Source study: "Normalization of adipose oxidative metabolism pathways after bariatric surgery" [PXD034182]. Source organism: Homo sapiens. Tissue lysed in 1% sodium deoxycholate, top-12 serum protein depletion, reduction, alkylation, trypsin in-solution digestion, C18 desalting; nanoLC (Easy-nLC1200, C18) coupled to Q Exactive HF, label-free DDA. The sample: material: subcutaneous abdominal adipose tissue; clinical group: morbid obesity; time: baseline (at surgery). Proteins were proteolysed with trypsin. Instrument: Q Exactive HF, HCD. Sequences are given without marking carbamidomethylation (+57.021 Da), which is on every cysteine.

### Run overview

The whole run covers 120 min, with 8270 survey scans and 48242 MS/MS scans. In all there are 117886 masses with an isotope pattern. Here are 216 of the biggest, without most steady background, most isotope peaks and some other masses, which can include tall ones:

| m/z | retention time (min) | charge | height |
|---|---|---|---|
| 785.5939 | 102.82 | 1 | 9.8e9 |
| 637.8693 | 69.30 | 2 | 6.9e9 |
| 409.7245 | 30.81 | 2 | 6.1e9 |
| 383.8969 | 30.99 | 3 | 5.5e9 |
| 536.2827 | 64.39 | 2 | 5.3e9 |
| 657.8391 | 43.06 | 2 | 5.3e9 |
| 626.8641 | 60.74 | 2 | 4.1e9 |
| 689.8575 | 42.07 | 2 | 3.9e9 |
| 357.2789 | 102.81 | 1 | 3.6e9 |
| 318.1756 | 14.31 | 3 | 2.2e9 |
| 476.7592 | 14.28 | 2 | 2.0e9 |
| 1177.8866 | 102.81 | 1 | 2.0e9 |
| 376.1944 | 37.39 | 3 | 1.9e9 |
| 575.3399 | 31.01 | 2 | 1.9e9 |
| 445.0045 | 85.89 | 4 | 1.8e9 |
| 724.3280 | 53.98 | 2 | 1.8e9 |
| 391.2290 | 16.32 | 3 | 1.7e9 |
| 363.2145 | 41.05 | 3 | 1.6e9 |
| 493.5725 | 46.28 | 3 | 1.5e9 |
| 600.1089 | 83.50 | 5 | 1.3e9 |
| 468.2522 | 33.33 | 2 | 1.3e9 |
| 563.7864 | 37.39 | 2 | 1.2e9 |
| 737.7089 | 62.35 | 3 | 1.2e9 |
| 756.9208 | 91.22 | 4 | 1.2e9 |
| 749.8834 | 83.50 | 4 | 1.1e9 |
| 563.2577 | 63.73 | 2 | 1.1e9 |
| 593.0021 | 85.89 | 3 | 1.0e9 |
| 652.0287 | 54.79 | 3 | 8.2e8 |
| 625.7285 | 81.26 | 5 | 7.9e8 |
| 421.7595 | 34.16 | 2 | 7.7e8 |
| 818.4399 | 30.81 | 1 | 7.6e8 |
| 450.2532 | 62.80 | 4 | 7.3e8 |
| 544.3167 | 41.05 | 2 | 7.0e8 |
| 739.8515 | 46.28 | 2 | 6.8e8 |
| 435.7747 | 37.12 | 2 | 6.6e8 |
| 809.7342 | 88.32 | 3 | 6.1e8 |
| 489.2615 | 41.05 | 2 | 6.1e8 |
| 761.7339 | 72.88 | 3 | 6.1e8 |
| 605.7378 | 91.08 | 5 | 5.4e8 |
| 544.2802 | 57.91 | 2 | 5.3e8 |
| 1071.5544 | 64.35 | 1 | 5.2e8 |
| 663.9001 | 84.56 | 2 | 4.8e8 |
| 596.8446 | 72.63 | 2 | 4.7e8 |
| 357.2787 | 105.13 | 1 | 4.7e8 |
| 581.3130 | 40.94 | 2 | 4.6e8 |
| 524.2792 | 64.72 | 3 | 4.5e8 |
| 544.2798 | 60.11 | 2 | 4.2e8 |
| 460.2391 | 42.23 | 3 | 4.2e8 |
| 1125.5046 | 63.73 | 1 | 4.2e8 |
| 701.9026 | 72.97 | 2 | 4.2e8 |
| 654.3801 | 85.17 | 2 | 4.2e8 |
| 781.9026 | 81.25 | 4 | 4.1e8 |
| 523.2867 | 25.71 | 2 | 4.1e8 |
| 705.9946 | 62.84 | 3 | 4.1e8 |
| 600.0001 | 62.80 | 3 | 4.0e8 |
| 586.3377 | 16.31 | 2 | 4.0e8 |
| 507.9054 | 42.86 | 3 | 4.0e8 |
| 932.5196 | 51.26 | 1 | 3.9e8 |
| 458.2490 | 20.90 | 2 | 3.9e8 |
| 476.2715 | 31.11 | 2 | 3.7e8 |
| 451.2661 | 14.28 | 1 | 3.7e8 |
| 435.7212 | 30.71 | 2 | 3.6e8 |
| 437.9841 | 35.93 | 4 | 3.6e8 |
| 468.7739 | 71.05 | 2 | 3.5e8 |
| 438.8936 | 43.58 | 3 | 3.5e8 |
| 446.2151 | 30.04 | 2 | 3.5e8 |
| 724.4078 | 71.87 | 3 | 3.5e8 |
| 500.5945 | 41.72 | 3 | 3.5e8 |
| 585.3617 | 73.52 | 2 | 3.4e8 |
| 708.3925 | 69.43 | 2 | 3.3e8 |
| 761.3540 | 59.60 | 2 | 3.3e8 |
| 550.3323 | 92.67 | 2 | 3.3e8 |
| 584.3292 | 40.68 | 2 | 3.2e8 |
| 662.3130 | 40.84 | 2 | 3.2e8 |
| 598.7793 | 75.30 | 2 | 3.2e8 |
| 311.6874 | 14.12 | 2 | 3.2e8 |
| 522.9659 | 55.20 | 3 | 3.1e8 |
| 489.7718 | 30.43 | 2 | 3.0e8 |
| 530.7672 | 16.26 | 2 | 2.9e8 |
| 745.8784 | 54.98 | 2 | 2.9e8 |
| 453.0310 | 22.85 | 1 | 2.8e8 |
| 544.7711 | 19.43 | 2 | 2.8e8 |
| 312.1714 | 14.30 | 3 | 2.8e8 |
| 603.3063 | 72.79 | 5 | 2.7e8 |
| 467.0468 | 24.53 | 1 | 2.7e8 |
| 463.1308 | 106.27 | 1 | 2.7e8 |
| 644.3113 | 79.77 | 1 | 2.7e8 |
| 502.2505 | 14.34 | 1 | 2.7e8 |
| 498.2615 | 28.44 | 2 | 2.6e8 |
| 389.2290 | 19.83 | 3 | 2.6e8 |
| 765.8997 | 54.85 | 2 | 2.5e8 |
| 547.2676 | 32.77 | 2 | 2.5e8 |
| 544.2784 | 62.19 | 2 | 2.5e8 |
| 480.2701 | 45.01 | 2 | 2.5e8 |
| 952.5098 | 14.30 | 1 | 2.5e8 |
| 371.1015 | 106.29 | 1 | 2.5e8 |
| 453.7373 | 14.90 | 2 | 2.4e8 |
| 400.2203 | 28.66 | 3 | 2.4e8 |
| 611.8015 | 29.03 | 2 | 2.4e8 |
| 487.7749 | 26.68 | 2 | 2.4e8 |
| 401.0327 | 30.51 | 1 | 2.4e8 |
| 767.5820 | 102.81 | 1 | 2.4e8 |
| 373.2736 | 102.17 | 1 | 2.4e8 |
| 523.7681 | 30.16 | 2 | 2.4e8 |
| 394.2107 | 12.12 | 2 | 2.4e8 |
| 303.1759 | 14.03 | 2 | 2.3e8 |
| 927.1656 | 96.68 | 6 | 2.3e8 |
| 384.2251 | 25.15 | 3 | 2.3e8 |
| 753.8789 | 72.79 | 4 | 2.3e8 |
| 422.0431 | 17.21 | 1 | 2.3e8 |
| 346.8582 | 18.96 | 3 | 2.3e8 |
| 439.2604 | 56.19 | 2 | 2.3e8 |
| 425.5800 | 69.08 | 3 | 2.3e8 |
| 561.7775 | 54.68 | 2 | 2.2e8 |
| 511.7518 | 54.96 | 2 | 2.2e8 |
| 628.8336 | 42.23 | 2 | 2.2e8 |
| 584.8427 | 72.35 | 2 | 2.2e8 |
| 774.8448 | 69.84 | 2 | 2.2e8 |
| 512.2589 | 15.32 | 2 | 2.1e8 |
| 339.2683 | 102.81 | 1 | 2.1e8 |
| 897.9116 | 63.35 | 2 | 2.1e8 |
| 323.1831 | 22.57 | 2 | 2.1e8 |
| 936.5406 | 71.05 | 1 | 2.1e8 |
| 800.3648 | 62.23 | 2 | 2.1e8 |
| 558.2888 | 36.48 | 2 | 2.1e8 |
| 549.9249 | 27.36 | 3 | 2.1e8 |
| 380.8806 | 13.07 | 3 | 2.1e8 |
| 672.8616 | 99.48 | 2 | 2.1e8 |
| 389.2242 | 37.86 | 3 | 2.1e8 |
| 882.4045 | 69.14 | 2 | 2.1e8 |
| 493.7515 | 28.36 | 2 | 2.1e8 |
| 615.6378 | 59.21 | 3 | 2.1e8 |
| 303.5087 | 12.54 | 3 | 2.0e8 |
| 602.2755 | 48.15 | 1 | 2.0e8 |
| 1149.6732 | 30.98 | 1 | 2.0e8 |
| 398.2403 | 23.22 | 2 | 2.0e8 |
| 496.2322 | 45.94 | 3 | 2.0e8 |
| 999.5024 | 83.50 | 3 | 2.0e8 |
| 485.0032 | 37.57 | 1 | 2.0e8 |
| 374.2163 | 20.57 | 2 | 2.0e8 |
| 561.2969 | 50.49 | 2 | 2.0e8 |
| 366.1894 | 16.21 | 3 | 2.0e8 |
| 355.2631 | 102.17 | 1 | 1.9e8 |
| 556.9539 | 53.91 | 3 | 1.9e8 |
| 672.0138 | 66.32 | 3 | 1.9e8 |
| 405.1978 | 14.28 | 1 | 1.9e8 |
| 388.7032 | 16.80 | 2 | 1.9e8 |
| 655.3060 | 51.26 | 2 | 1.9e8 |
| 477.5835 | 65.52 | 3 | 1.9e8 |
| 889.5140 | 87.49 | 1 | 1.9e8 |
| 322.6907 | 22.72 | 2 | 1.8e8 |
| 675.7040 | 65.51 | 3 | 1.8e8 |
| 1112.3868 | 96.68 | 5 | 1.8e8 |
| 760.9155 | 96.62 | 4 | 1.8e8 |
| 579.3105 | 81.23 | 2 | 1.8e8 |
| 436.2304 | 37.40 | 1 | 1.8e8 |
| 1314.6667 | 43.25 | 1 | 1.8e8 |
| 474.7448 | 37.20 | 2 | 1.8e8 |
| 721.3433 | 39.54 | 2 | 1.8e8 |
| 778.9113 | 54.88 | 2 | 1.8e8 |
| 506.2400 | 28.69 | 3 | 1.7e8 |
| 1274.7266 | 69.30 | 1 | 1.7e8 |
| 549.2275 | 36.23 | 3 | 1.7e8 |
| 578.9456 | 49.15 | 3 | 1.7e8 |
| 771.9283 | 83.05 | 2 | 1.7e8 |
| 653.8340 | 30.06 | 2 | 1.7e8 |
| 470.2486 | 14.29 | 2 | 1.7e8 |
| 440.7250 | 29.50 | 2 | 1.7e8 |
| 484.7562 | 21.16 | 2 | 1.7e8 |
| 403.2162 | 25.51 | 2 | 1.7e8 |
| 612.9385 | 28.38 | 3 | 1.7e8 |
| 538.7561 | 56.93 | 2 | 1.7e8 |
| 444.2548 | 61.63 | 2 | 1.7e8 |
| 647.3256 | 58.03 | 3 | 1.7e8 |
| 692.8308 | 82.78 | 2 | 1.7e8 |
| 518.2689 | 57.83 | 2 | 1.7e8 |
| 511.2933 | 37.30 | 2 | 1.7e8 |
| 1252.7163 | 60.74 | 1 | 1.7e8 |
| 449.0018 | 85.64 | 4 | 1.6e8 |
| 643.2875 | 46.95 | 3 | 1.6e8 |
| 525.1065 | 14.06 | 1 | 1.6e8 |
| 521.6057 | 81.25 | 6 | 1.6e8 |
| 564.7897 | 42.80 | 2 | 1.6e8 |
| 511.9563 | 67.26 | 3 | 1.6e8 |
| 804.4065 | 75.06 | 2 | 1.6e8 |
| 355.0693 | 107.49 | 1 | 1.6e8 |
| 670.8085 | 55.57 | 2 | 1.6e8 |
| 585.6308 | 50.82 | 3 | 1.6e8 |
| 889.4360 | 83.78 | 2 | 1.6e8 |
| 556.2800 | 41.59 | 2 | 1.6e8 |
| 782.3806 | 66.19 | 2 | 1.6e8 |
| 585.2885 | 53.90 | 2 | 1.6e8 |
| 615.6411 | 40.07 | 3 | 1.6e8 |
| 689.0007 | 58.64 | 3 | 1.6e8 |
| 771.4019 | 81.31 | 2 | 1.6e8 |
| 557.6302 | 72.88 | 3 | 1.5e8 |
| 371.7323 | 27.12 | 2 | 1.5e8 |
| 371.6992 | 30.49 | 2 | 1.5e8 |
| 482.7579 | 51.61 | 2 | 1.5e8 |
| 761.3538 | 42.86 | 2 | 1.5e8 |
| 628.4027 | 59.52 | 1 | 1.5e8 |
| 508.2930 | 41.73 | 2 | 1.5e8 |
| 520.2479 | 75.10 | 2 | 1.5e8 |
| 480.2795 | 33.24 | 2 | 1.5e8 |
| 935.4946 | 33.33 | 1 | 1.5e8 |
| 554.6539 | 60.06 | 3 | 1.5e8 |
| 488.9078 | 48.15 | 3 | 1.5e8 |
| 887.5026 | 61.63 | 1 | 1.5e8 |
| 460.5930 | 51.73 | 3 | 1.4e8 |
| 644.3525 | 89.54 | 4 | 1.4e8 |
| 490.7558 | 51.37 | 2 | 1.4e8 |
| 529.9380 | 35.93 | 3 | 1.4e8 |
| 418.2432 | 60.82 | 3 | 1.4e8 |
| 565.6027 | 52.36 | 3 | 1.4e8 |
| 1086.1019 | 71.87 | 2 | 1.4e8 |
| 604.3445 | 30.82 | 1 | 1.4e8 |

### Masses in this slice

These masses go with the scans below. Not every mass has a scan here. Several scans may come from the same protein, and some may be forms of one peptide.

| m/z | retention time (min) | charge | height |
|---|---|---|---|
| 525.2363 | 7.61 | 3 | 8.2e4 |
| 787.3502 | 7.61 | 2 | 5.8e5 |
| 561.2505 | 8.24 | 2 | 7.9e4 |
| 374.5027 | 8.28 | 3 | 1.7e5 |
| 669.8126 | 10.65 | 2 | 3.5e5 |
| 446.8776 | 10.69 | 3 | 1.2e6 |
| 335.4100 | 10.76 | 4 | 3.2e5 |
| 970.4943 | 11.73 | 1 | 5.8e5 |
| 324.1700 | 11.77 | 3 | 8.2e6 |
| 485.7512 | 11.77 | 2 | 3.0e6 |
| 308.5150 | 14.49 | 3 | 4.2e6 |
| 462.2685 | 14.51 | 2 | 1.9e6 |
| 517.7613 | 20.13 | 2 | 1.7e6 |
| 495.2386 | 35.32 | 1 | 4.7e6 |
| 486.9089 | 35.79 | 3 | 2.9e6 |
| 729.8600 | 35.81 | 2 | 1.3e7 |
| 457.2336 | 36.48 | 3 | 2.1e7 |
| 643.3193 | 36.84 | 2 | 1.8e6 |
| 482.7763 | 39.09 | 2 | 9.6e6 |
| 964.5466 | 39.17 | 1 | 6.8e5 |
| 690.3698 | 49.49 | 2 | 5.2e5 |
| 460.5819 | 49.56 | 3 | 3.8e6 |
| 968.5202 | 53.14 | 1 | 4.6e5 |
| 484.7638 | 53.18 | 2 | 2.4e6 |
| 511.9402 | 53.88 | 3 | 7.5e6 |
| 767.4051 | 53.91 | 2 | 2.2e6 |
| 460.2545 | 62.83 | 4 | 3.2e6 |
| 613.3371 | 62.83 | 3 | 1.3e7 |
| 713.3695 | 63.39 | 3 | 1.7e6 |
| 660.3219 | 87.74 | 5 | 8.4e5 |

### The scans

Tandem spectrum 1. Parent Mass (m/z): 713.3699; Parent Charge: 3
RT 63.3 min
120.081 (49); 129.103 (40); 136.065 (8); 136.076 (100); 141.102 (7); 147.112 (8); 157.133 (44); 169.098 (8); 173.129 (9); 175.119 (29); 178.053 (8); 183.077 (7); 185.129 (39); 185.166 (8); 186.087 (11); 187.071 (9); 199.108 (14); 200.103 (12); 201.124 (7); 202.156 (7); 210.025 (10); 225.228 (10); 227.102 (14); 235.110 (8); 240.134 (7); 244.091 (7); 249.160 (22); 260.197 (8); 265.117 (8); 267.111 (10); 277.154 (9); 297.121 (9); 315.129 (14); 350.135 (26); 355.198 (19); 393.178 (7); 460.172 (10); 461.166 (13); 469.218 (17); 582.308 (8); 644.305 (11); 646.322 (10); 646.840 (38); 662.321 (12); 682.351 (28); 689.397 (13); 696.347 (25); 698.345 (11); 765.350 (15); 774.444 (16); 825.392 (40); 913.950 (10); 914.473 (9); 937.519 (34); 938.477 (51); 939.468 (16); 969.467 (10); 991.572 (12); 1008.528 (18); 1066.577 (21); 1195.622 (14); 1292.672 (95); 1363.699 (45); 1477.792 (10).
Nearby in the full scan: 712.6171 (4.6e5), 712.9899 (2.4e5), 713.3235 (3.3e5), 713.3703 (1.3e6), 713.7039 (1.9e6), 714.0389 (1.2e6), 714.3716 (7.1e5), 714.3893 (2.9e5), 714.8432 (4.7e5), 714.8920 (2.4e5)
Candidate peptides: {"LAQGEYIAPEKIENIYMR": "99%"}
Labelled peaks: {"imm. Y": 136.076, "int AP-28": 141.102, "a2": 157.133, "int AP": 169.098, "y1": 175.119, "b2": 185.129, "int QG": 186.087, "int GE": 187.071, "int PE-28": 199.108, "int AQ": 200.103, "int PE": 227.102, "int EN": 244.091, "int YI-28": 249.160, "int YI": 277.154, "int QGE-18": 297.121, "int QGE": 315.129, "int GEY": 350.135, "int PEK": 355.198, "y3": 469.218, "y4": 582.308, "b6-18": 644.305, "y10^2": 646.840, "b6": 662.321, "y11^2": 682.351, "y5": 696.347, "y6": 825.392, "y7": 938.477, "y8": 1066.577, "y9": 1195.622, "y10": 1292.672, "y11": 1363.699}

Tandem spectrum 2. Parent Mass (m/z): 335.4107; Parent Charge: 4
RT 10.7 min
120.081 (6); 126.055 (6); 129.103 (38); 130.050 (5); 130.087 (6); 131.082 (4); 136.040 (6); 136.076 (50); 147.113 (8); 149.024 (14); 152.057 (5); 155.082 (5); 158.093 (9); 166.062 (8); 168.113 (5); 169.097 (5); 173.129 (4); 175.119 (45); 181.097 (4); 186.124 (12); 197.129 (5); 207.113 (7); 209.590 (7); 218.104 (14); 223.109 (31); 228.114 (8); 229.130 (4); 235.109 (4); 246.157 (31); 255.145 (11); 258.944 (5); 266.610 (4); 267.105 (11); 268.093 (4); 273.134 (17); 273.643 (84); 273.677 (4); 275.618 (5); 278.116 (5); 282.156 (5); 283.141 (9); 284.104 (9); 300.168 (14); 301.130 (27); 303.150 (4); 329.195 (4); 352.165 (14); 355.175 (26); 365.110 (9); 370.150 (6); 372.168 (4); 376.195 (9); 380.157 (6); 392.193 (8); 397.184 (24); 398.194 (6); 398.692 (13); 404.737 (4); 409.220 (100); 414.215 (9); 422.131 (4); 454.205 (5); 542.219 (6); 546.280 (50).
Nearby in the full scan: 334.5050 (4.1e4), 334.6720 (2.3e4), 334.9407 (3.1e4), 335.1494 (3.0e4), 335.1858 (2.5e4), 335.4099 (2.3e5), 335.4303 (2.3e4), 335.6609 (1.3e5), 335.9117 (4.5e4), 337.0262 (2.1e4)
Candidate peptides: {"KGNNESYHYAR": "99%"}
Labelled peaks: {"imm. Y": 136.076, "y1-17": 158.093, "b2-18": 168.113, "b2-17": 169.097, "y1": 175.119, "b2": 186.124, "int YA-28": 207.113, "y2-17": 229.130, "int YA": 235.109, "y2": 246.157, "int YH-28": 273.134, "y4^2": 273.643, "b3-18": 282.156, "b3-17": 283.141, "b3": 300.168, "int YH": 301.130, "y5^2": 355.175, "int HYA": 372.168, "y3-17": 392.193, "y6^2": 398.692, "y3": 409.220, "b4": 414.215, "y7-18^2": 454.205, "y4": 546.280}

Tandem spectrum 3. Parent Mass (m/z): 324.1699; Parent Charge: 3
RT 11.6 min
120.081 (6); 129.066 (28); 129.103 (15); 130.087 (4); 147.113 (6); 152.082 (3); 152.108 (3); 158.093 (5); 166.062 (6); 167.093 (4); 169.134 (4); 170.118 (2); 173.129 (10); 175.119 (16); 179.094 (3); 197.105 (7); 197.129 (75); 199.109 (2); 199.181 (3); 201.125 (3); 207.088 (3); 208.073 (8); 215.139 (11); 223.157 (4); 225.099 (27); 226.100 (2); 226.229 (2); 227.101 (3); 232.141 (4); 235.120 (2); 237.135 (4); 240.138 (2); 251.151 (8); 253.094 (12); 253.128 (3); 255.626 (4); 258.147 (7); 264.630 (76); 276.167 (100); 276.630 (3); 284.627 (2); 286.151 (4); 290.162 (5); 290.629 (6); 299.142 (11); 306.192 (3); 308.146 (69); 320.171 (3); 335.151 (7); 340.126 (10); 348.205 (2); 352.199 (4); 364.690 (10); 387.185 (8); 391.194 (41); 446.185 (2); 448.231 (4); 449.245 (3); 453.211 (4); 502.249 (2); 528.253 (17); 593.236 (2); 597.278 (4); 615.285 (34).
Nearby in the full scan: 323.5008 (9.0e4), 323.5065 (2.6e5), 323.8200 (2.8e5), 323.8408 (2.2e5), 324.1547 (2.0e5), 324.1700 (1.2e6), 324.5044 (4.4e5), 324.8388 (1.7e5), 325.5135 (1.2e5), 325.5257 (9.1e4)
Candidate peptides: {"EIISHDTR": "99%"}
Labelled peaks: {"y1-17": 158.093, "int IS-28": 173.129, "y1": 175.119, "int SH-28": 197.105, "int IS": 201.125, "int SH-18": 207.088, "a2": 215.139, "int SH": 225.099, "int SH M+1": 226.100, "int HD": 253.094, "y4-18^2": 255.626, "y4^2": 264.630, "y2": 276.167, "y5-18^2": 299.142, "y5^2": 308.146, "int SHD": 340.126, "y6^2": 364.690, "y3": 391.194, "int ISHD": 453.211, "y4": 528.253, "y5-18": 597.278, "y5": 615.285}

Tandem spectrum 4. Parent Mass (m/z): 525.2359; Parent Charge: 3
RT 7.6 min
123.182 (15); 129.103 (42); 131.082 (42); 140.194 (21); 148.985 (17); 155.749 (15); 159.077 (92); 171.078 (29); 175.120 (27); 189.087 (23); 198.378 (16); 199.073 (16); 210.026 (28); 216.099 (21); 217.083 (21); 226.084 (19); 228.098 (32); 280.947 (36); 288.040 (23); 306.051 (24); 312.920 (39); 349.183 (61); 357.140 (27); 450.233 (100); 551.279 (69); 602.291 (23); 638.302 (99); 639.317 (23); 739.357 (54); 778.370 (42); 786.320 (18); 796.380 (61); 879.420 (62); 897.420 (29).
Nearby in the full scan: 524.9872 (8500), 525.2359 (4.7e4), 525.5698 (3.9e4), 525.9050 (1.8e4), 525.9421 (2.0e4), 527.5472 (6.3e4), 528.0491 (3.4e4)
Candidate peptides: {"TGSESSQTGTSTTSSR": "99%"}
Labelled peaks: {"a2": 131.082, "b2": 159.077, "int TS-18": 171.078, "y1": 175.120, "int TS": 189.087, "int SE-18": 199.073, "int SQ": 216.099, "int SE": 217.083, "b3-18": 228.098, "y3": 349.183, "b4-18": 357.140, "y4": 450.233, "y5": 551.279, "y6": 638.302, "y7": 739.357, "y8-18": 778.370, "y8": 796.380, "y9-18": 879.420, "y9": 897.420}

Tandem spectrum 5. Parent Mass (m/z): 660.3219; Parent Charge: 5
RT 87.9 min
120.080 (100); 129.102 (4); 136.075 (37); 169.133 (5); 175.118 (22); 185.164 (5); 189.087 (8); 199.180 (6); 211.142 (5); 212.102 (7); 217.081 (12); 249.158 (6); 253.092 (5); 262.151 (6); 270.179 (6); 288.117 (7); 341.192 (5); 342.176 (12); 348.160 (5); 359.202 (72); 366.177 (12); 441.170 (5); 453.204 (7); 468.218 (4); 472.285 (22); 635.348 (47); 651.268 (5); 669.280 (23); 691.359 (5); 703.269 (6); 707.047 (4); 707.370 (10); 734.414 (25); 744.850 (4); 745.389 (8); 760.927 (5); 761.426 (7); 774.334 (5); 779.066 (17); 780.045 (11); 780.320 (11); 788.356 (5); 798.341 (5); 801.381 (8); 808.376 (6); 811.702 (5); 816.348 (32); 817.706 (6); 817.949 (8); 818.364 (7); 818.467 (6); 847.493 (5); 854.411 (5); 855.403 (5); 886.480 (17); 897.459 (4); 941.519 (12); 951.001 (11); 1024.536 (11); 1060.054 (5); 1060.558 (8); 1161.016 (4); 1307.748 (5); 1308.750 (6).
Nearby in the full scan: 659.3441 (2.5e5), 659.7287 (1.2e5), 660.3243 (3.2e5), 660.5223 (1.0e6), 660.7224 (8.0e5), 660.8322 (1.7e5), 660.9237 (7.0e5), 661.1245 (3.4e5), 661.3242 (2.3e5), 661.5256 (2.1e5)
Candidate peptides: {"LDHSTDFFSEAFEHNGRPYSLLVYIPSR": "99%"}
Labelled peaks: {"imm. F": 120.080, "imm. Y": 136.075, "y1": 175.118, "int ST": 189.087, "int IP": 211.142, "int TD": 217.081, "int DH": 253.092, "y2": 262.151, "int SEA": 288.117, "y3-18": 341.192, "y3-17": 342.176, "b3-18": 348.160, "y3": 359.202, "b3": 366.177, "int DHST": 441.170, "b4": 453.204, "y4": 472.285, "y5": 635.348, "b6-18": 651.268, "b6": 669.280, "y18^3": 707.047, "y6": 734.414, "y13^2": 760.927, "y13^2 M+1": 761.426, "y20^3": 779.066, "a7": 788.356, "b7-18": 798.341, "b7": 816.348, "b21^3": 817.706, "y14^2": 817.949, "y7": 847.493, "b22^3": 855.403, "y15^2": 886.480, "y16^2": 951.001, "y17^2": 1024.536, "y18^2": 1060.054, "y18^2 M+1": 1060.558, "y11": 1307.748, "y11 M+1": 1308.750}

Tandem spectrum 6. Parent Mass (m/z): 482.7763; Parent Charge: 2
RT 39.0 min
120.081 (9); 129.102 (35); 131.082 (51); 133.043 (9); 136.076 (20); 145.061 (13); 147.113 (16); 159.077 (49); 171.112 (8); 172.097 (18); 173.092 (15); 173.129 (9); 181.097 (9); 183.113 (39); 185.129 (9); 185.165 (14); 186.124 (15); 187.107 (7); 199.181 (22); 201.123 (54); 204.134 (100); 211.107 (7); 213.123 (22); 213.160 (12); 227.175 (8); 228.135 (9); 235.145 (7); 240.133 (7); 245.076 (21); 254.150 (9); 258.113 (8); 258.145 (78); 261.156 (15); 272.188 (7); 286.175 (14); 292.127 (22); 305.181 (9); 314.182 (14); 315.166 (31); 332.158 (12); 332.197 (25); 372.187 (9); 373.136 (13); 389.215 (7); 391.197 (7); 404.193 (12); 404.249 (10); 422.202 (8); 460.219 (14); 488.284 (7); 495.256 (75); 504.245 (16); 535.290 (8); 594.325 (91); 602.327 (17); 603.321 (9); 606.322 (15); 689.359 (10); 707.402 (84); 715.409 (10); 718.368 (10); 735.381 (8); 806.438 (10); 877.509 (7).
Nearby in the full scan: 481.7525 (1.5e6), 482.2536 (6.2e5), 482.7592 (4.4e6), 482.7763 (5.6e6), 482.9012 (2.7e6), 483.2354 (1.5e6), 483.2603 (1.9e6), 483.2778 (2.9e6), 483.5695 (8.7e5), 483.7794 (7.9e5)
Candidate peptides: {"SGLLVYQGK": "99%"}
Labelled peaks: {"y1-18": 129.102, "imm. Y": 136.076, "b2": 145.061, "y1": 147.113, "int GL": 171.112, "int LV-28": 185.165, "y2-18": 186.124, "y2-17": 187.107, "int LL-28": 199.181, "y2": 204.134, "int LV": 213.160, "int LL": 227.175, "b3-18": 240.133, "b3": 258.145, "int YQ": 292.127, "y3-18": 314.182, "y3-17": 315.166, "y3": 332.197, "int VYQ": 391.197, "y4": 495.256, "y5": 594.325, "y6": 707.402, "y8": 877.509}

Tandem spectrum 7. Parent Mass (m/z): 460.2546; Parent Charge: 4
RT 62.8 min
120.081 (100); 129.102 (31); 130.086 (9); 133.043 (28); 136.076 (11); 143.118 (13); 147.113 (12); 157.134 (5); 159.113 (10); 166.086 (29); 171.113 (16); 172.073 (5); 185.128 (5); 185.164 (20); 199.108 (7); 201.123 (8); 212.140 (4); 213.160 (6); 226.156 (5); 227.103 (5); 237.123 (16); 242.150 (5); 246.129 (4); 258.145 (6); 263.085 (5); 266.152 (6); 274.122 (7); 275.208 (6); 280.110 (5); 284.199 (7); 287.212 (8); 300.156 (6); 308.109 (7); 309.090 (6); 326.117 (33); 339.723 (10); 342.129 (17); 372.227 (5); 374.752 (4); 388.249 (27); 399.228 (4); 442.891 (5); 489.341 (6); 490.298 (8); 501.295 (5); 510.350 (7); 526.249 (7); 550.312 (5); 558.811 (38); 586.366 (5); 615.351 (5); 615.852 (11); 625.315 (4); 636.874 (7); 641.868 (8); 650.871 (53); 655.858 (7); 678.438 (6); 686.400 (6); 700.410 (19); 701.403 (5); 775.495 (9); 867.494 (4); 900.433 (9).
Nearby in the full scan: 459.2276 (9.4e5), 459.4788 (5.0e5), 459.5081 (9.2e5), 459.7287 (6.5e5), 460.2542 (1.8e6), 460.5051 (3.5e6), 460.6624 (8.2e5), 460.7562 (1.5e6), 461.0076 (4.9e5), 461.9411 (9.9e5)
Candidate peptides: {"RKPKPPAPEDLAVICF": "98%"}
Labelled peaks: {"imm. F": 120.081, "imm. C(cam)": 133.043, "int AV-28": 143.118, "int LA-28": 157.134, "y1": 166.086, "int AV": 171.113, "int LA": 185.128, "int VI-28": 185.164, "int PE-28": 199.108, "int VI": 213.160, "int KP": 226.156, "int PE": 227.103, "int IC-28": 246.129, "int PPA": 266.152, "int IC": 274.122, "int LAV": 284.199, "int DLA": 300.156, "y2": 326.117, "int PED": 342.129, "b7^2": 388.249, "b9^2": 501.295, "b4": 510.350, "int PEDLA": 526.249, "b10^2": 558.811, "b11^2": 615.351, "int PEDLAV": 625.315, "b12-18^2": 641.868, "b12^2": 650.871, "b13^2": 700.410, "b7": 775.495}

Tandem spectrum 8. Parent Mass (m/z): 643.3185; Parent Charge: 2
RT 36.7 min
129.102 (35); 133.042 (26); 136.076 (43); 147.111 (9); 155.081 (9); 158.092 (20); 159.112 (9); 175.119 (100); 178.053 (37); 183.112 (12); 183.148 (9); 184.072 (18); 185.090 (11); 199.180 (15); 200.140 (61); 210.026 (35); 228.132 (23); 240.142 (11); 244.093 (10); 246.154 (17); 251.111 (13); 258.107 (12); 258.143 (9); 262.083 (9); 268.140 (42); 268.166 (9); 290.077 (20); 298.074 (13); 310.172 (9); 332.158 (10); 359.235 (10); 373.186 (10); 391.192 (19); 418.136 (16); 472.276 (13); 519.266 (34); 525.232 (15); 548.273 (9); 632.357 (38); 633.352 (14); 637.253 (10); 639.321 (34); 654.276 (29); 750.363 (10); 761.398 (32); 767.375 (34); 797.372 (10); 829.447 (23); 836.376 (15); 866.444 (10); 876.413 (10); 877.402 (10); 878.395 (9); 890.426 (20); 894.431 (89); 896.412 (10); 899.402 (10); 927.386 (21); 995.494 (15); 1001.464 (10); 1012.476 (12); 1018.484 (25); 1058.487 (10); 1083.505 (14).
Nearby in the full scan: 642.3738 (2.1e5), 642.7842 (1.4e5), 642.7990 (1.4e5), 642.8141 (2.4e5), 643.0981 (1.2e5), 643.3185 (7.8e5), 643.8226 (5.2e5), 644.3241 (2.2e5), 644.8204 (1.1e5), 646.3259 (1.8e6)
Candidate peptides: {"[Gln->pyro-Glu]-QRQEELCLAR": "99%"}
Labelled peaks: {"imm. C(cam)": 133.042, "y1-17": 158.092, "y1": 175.119, "a2": 240.142, "y2": 246.154, "b2-17": 251.111, "b2": 268.140, "y3": 359.235, "y4": 519.266, "b4": 525.232, "y5": 632.357, "b5-17": 637.253, "b5": 654.276, "y6": 761.398, "b6": 767.375, "y7": 890.426, "a7": 899.402, "b7": 927.386, "y8-17": 1001.464, "y8": 1018.484}

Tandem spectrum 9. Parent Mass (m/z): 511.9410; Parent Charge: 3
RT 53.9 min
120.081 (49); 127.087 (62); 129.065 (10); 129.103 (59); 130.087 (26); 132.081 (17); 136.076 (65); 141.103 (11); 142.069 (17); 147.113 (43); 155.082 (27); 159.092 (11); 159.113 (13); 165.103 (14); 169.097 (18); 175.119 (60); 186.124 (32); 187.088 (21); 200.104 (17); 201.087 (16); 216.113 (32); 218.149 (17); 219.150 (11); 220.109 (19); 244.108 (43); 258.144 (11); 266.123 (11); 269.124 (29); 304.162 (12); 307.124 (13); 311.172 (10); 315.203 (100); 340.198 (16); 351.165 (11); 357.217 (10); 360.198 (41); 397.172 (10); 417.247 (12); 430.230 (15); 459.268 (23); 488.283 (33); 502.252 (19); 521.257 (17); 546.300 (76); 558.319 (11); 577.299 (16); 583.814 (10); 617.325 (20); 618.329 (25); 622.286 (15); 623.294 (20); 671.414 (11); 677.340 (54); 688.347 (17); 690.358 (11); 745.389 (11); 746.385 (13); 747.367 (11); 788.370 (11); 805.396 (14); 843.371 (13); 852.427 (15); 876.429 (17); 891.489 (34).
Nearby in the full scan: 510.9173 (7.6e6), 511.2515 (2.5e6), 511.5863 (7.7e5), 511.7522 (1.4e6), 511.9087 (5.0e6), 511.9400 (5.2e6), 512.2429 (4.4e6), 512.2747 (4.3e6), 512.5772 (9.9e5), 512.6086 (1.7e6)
Candidate peptides: {"GPNVFQGYLKDPAK": "99%"}
Labelled peaks: {"imm. F": 120.081, "a2": 127.087, "y1-18": 129.103, "y1-17": 130.087, "imm. Y": 136.076, "y1": 147.113, "b2": 155.082, "y2": 218.149, "b3": 269.124, "int PNV": 311.172, "y3": 315.203, "b4-17": 351.165, "y4": 430.230, "y5": 558.319, "y10^2": 583.814, "y6": 671.414, "y8": 891.489}

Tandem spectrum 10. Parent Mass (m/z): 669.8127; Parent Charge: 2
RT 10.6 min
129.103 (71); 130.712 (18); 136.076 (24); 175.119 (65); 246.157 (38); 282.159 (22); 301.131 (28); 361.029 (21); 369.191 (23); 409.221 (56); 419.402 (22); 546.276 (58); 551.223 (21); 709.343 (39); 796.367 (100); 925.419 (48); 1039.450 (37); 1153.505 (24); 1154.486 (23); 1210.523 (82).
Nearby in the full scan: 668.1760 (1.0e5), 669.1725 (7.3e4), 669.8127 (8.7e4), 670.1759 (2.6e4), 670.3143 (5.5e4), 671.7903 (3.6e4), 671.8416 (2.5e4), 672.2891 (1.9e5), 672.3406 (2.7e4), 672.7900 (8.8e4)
Same neutral mass as scan 2, in a different charge state and at about the same time. Recurring here: that scan's y1, y2, y3 and y4.
Candidate peptides: {"KGNNESYHYAR": "99%"}
Labelled peaks: {"imm. Y": 136.076, "y1": 175.119, "y2": 246.157, "b3-18": 282.159, "int YH": 301.131, "y3": 409.221, "y4": 546.276, "int SYHY": 551.223, "y5": 709.343, "y6": 796.367, "y7": 925.419, "y8": 1039.450, "y9": 1153.505, "y10": 1210.523}

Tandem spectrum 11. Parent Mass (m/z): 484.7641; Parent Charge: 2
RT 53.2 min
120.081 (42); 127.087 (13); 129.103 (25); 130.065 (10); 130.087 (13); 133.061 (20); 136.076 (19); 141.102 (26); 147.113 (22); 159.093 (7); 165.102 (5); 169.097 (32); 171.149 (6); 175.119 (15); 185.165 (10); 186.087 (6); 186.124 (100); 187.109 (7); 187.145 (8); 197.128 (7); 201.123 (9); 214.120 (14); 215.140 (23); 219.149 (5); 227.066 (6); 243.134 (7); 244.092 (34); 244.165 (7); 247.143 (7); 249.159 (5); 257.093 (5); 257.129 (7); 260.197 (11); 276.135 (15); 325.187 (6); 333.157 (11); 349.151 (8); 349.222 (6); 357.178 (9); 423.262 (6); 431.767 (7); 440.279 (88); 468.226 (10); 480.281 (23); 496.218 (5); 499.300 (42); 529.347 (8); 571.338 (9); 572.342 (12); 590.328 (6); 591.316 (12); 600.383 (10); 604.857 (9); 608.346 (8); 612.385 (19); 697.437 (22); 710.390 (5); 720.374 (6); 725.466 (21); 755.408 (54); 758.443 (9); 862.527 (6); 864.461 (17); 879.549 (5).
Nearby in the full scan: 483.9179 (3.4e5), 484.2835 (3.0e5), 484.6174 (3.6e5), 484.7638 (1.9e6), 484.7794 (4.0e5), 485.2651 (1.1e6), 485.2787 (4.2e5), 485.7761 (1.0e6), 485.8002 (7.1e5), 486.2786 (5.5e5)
Candidate peptides: {"NVFQGYLK": "99%"}
Labelled peaks: {"imm. F": 120.081, "y1-18": 129.103, "y1-17": 130.087, "imm. Y": 136.076, "y1": 147.113, "a2": 186.124, "b2": 214.120, "y2": 260.197, "int FQG": 333.157, "int QGY": 349.151, "y3": 423.262, "y4": 480.281, "int FQGY": 496.218, "y5-17": 591.316, "y5": 608.346, "y6": 755.408}

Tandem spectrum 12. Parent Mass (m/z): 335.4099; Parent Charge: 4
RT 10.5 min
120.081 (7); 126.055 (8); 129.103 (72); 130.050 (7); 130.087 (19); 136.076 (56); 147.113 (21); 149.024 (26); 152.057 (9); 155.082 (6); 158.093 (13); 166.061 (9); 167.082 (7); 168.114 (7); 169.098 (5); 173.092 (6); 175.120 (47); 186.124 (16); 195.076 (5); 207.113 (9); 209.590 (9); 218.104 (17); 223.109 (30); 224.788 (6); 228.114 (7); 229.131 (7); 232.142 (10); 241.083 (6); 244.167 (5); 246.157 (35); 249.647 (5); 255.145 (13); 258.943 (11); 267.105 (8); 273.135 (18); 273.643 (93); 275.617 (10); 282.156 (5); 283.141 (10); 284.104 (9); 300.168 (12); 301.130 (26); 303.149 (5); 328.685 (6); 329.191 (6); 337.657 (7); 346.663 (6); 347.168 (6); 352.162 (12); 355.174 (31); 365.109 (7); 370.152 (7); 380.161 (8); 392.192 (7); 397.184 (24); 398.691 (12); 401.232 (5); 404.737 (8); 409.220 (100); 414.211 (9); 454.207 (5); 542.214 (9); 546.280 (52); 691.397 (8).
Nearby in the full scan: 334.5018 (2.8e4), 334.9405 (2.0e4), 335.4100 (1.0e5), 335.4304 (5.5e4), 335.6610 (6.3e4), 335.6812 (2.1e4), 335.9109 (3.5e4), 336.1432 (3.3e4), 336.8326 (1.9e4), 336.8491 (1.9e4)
Same neutral mass as scan 10, in a different charge state and at about the same time. The peaks in common include scan 10's y1, y2, y3 and y4.
Candidate peptides: {"KGNNESYHYAR": "99%"}
Labelled peaks: {"imm. Y": 136.076, "y1-17": 158.093, "b2-18": 168.114, "b2-17": 169.098, "y1": 175.120, "b2": 186.124, "y2-17": 229.131, "y2": 246.157, "int YH-28": 273.135, "y4^2": 273.643, "b3-18": 282.156, "b3-17": 283.141, "b3": 300.168, "int YH": 301.130, "y5-17^2": 346.663, "y5^2": 355.174, "y3-17": 392.192, "y6^2": 398.691, "y3": 409.220, "b4": 414.211, "y7-18^2": 454.207, "y4": 546.280}

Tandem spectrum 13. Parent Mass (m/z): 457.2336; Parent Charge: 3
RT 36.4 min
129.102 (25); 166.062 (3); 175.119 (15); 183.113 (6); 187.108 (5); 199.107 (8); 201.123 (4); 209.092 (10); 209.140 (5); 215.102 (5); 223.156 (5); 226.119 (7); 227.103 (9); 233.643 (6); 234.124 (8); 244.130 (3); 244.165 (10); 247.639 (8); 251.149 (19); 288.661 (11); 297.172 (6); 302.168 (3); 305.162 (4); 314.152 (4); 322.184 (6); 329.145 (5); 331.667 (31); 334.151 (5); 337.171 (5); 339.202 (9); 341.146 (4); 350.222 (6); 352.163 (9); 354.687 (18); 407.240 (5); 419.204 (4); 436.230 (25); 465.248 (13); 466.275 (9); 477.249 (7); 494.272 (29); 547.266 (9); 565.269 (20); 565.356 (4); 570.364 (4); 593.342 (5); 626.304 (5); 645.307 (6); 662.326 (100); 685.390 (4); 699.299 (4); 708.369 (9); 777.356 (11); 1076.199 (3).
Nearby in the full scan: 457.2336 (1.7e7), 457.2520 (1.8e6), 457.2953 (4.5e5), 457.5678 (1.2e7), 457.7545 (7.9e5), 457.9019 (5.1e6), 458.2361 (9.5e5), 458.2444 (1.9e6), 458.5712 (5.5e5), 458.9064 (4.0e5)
Candidate peptides: unknown

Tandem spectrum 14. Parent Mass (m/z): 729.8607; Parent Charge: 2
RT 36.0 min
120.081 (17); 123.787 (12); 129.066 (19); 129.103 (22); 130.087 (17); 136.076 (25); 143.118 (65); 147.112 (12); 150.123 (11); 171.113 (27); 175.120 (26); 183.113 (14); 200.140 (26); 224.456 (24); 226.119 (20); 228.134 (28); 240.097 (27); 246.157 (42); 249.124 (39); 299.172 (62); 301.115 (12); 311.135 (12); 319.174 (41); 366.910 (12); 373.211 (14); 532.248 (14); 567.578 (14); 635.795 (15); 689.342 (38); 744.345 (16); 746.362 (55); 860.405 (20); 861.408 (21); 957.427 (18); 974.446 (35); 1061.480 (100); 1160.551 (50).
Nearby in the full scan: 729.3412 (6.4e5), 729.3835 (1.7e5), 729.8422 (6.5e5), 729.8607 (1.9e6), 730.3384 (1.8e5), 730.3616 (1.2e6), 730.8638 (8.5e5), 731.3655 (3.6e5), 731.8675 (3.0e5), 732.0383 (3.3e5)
Candidate peptides: {"GIQVSNNGPCLGSR": "99%"}
Labelled peaks: {"a2": 143.118, "b2": 171.113, "y1": 175.120, "int QV-28": 200.140, "int QV": 228.134, "b3": 299.172, "y3": 319.174, "y6": 689.342, "y7": 746.362, "y8": 860.405, "y8 M+1": 861.408, "y9-17": 957.427, "y9": 974.446, "y10": 1061.480, "y11": 1160.551}

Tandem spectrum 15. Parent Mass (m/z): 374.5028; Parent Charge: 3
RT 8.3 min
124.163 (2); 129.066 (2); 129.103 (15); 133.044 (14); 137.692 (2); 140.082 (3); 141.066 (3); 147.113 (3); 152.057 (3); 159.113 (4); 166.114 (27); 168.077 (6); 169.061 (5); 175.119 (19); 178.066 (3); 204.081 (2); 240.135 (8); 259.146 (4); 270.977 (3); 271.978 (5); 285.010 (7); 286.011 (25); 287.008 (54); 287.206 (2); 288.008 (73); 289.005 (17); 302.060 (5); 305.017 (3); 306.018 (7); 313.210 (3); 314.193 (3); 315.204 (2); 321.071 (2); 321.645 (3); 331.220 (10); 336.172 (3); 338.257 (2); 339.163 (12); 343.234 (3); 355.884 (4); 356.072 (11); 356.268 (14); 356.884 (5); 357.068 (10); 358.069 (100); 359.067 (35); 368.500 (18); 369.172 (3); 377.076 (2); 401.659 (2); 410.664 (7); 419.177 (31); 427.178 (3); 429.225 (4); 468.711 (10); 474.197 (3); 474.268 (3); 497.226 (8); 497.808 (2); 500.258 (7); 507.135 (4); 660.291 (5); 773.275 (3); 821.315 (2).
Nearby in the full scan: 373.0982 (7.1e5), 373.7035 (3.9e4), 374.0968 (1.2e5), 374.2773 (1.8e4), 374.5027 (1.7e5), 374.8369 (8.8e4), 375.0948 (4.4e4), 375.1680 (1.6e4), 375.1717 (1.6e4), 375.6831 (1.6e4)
Candidate peptides: {"QGVCCADRR": "99%"}
Labelled peaks: {"imm. C(cam)": 133.044, "y2^2": 166.114, "b2-18": 168.077, "b2-17": 169.061, "y1": 175.119, "y4^2": 259.146, "y2-18": 313.210, "y2-17": 314.193, "y2": 331.220, "y5^2": 339.163, "parent-18^3": 368.500, "y6-17^2": 410.664, "y6^2": 419.177, "b4-18": 427.178, "y3-17": 429.225, "y7^2": 468.711, "b8^2": 474.197, "y8^2": 497.226, "y4-17": 500.258, "int CCAD": 507.135, "y5-17": 660.291, "b7-18": 773.275}

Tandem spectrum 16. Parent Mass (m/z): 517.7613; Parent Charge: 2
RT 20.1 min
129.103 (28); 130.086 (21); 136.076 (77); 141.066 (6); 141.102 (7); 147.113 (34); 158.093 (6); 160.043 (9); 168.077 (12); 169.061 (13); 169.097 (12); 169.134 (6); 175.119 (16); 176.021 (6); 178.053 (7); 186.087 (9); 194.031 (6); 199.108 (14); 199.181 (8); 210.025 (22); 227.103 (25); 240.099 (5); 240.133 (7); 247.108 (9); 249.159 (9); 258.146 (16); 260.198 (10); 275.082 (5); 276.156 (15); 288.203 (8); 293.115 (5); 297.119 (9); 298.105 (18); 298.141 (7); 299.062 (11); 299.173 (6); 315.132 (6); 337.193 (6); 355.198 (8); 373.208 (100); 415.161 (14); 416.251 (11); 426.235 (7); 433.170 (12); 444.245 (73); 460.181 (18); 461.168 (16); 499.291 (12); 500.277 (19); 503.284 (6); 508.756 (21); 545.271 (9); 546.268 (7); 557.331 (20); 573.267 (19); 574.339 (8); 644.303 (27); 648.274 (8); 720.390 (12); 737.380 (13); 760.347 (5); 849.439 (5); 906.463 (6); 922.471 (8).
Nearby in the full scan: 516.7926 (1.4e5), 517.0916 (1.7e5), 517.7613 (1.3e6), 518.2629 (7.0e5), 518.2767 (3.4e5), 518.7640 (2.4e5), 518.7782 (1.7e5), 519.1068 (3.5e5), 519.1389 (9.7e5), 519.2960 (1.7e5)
Candidate peptides: {"QGEYIAPEK": "99%"}
Labelled peaks: {"y1-18": 129.103, "y1-17": 130.086, "imm. Y": 136.076, "int AP-28": 141.102, "y1": 147.113, "a2": 158.093, "b2-18": 168.077, "b2-17": 169.061, "int AP": 169.097, "b2": 186.087, "int PE-28": 199.108, "int PE": 227.103, "y2-18": 258.146, "y2": 276.156, "int EY": 293.115, "b3-18": 297.119, "b3-17": 298.105, "int APE": 298.141, "b3": 315.132, "y3-18": 355.198, "y3": 373.208, "y4-18": 426.235, "y4": 444.245, "b4-18": 460.181, "b4-17": 461.168, "parent-18^2": 508.756, "y5": 557.331, "b5-18": 573.267, "b6-18": 644.303, "y6": 720.390, "y7": 849.439, "y8": 906.463}

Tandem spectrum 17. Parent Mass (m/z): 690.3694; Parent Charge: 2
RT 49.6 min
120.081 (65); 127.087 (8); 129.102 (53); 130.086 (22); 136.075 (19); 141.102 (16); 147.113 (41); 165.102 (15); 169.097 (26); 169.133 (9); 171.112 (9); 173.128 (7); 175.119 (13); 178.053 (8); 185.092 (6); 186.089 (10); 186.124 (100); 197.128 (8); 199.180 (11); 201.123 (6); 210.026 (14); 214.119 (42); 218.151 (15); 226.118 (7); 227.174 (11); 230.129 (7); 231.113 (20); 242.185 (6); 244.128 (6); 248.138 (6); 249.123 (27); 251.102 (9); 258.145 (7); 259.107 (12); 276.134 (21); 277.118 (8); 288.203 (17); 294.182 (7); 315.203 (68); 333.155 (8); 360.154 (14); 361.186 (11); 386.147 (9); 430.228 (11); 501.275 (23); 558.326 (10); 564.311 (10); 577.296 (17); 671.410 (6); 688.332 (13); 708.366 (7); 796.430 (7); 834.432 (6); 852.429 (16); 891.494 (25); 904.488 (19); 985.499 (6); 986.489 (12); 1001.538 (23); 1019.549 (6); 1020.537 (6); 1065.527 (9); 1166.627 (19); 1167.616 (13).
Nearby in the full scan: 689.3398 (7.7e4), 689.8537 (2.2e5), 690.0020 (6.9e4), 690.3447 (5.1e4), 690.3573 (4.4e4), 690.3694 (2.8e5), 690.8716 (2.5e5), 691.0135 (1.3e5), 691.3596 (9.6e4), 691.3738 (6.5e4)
Compared with scan 9, the neutral mass is about 154.08 Da lighter. The peaks in common include that scan's y1, y2, y3, y4, y5, y6 and y8.
Candidate peptides: {"NVFQGYLKDPAK": "99%"}
Labelled peaks: {"imm. F": 120.081, "y1-18": 129.102, "y1-17": 130.086, "imm. Y": 136.075, "int PA-28": 141.102, "y1": 147.113, "int PA": 169.097, "int QG": 186.089, "a2": 186.124, "y2-17": 201.123, "b2": 214.119, "y2": 218.151, "int LK": 242.185, "int KD": 244.128, "int FQ-28": 248.138, "int FQ": 276.134, "y3": 315.203, "int FQG": 333.155, "b3": 361.186, "y4": 430.228, "y9-18^2": 501.275, "y5": 558.326, "y6": 671.410, "y8": 891.494, "y9-18": 1001.538, "y9": 1019.549, "b9": 1065.527, "y10": 1166.627}

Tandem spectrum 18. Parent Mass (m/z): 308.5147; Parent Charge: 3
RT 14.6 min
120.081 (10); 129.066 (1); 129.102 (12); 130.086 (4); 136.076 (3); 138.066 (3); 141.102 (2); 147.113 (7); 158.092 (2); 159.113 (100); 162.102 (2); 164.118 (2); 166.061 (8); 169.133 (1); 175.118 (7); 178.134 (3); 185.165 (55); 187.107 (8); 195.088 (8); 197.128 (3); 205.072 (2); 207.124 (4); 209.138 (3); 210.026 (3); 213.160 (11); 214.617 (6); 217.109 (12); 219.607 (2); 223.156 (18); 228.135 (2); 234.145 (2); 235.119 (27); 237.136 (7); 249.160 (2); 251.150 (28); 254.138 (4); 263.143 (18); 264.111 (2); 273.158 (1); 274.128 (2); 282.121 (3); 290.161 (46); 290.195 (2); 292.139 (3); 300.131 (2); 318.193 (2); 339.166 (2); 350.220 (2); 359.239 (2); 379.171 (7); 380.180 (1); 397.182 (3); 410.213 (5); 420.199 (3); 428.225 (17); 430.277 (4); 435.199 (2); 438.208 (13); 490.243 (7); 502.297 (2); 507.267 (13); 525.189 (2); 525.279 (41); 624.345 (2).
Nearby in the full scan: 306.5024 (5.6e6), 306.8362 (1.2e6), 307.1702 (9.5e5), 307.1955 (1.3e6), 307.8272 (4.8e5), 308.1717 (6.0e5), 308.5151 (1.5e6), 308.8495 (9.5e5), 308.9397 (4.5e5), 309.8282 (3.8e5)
Candidate peptides: {"SVLVPHGSK": "99%"}
Labelled peaks: {"y1-18": 129.102, "y1-17": 130.086, "y1": 147.113, "a2": 159.113, "b2": 187.107, "y4^2": 214.617, "y2": 234.145, "y5-18^2": 254.138, "y5^2": 263.143, "int HGS-18": 264.111, "y3-18": 273.158, "int HGS": 282.121, "int PHG": 292.139, "int PHGS": 379.171, "y4-18": 410.213, "y4": 428.225, "y5-18": 507.267, "y5": 525.279, "y6": 624.345}

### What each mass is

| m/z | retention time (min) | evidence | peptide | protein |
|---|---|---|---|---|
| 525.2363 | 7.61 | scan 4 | TGSESSQTGTSTTSSR | EIF4B |
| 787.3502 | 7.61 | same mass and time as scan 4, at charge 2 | TGSESSQTGTSTTSSR | EIF4B |
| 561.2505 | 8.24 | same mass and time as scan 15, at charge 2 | QGVCCADRR | GRN |
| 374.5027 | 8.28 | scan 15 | QGVCCADRR | GRN |
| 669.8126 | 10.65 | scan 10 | KGNNESYHYAR | GBE1 |
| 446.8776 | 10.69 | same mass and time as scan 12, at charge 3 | KGNNESYHYAR | GBE1 |
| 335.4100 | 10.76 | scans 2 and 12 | KGNNESYHYAR | GBE1 |
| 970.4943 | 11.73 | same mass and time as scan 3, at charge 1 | EIISHDTR | CYB5R3 |
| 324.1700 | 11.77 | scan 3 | EIISHDTR | CYB5R3 |
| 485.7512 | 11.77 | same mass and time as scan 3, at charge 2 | EIISHDTR | CYB5R3 |
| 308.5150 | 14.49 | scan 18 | SVLVPHGSK | GBE1 |
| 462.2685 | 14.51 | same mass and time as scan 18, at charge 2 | SVLVPHGSK | GBE1 |
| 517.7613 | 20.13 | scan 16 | QGEYIAPEK | ACSL1 (or a close relative) |
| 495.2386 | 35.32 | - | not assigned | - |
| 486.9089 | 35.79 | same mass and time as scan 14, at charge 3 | GIQVSNNGPCLGSR | ACSL1 |
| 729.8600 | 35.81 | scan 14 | GIQVSNNGPCLGSR | ACSL1 |
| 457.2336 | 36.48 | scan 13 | not assigned | - |
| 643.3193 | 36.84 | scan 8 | [Gln->pyro-Glu]-QRQEELCLAR | RBP4 |
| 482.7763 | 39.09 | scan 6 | SGLLVYQGK | CYB5R3 |
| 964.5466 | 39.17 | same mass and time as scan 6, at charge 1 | SGLLVYQGK | CYB5R3 |
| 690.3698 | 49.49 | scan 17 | NVFQGYLKDPAK | ACSL1 |
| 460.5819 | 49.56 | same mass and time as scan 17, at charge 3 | NVFQGYLKDPAK | ACSL1 |
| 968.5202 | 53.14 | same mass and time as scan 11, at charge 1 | NVFQGYLK | ACSL1 |
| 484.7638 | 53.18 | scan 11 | NVFQGYLK | ACSL1 |
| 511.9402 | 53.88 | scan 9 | GPNVFQGYLKDPAK | ACSL1 |
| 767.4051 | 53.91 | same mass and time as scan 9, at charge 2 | GPNVFQGYLKDPAK | ACSL1 |
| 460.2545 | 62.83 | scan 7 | RKPKPPAPEDLAVICF | ACSL1 |
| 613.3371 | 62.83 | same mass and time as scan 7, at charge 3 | RKPKPPAPEDLAVICF | ACSL1 |
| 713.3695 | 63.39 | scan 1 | LAQGEYIAPEKIENIYMR | ACSL1 |
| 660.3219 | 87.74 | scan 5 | LDHSTDFFSEAFEHNGRPYSLLVYIPSR | GBE1 |

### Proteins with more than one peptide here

- Scans 1, 7, 9, 11, 14, 16 and 17: 7 peptides of Long-chain-fatty-acid--CoA ligase 1 (ACSL1, P33121). These scans cover residues 99-112, 260-275, 512-525 and 562-579 of its 698 residues. 1 of the peptides could also come from a close relative.
- Scans 2, 5, 10, 12 and 18: 3 peptides of 1,4-alpha-glucan-branching enzyme (GBE1, Q04446). These scans cover residues 133-141, 554-564 and 663-690 of its 702 residues.
- Scans 3 and 6: 2 peptides of NADH-cytochrome b5 reductase 3 (CYB5R3, P00387). These scans cover residues 51-58 and 146-154 of its 301 residues.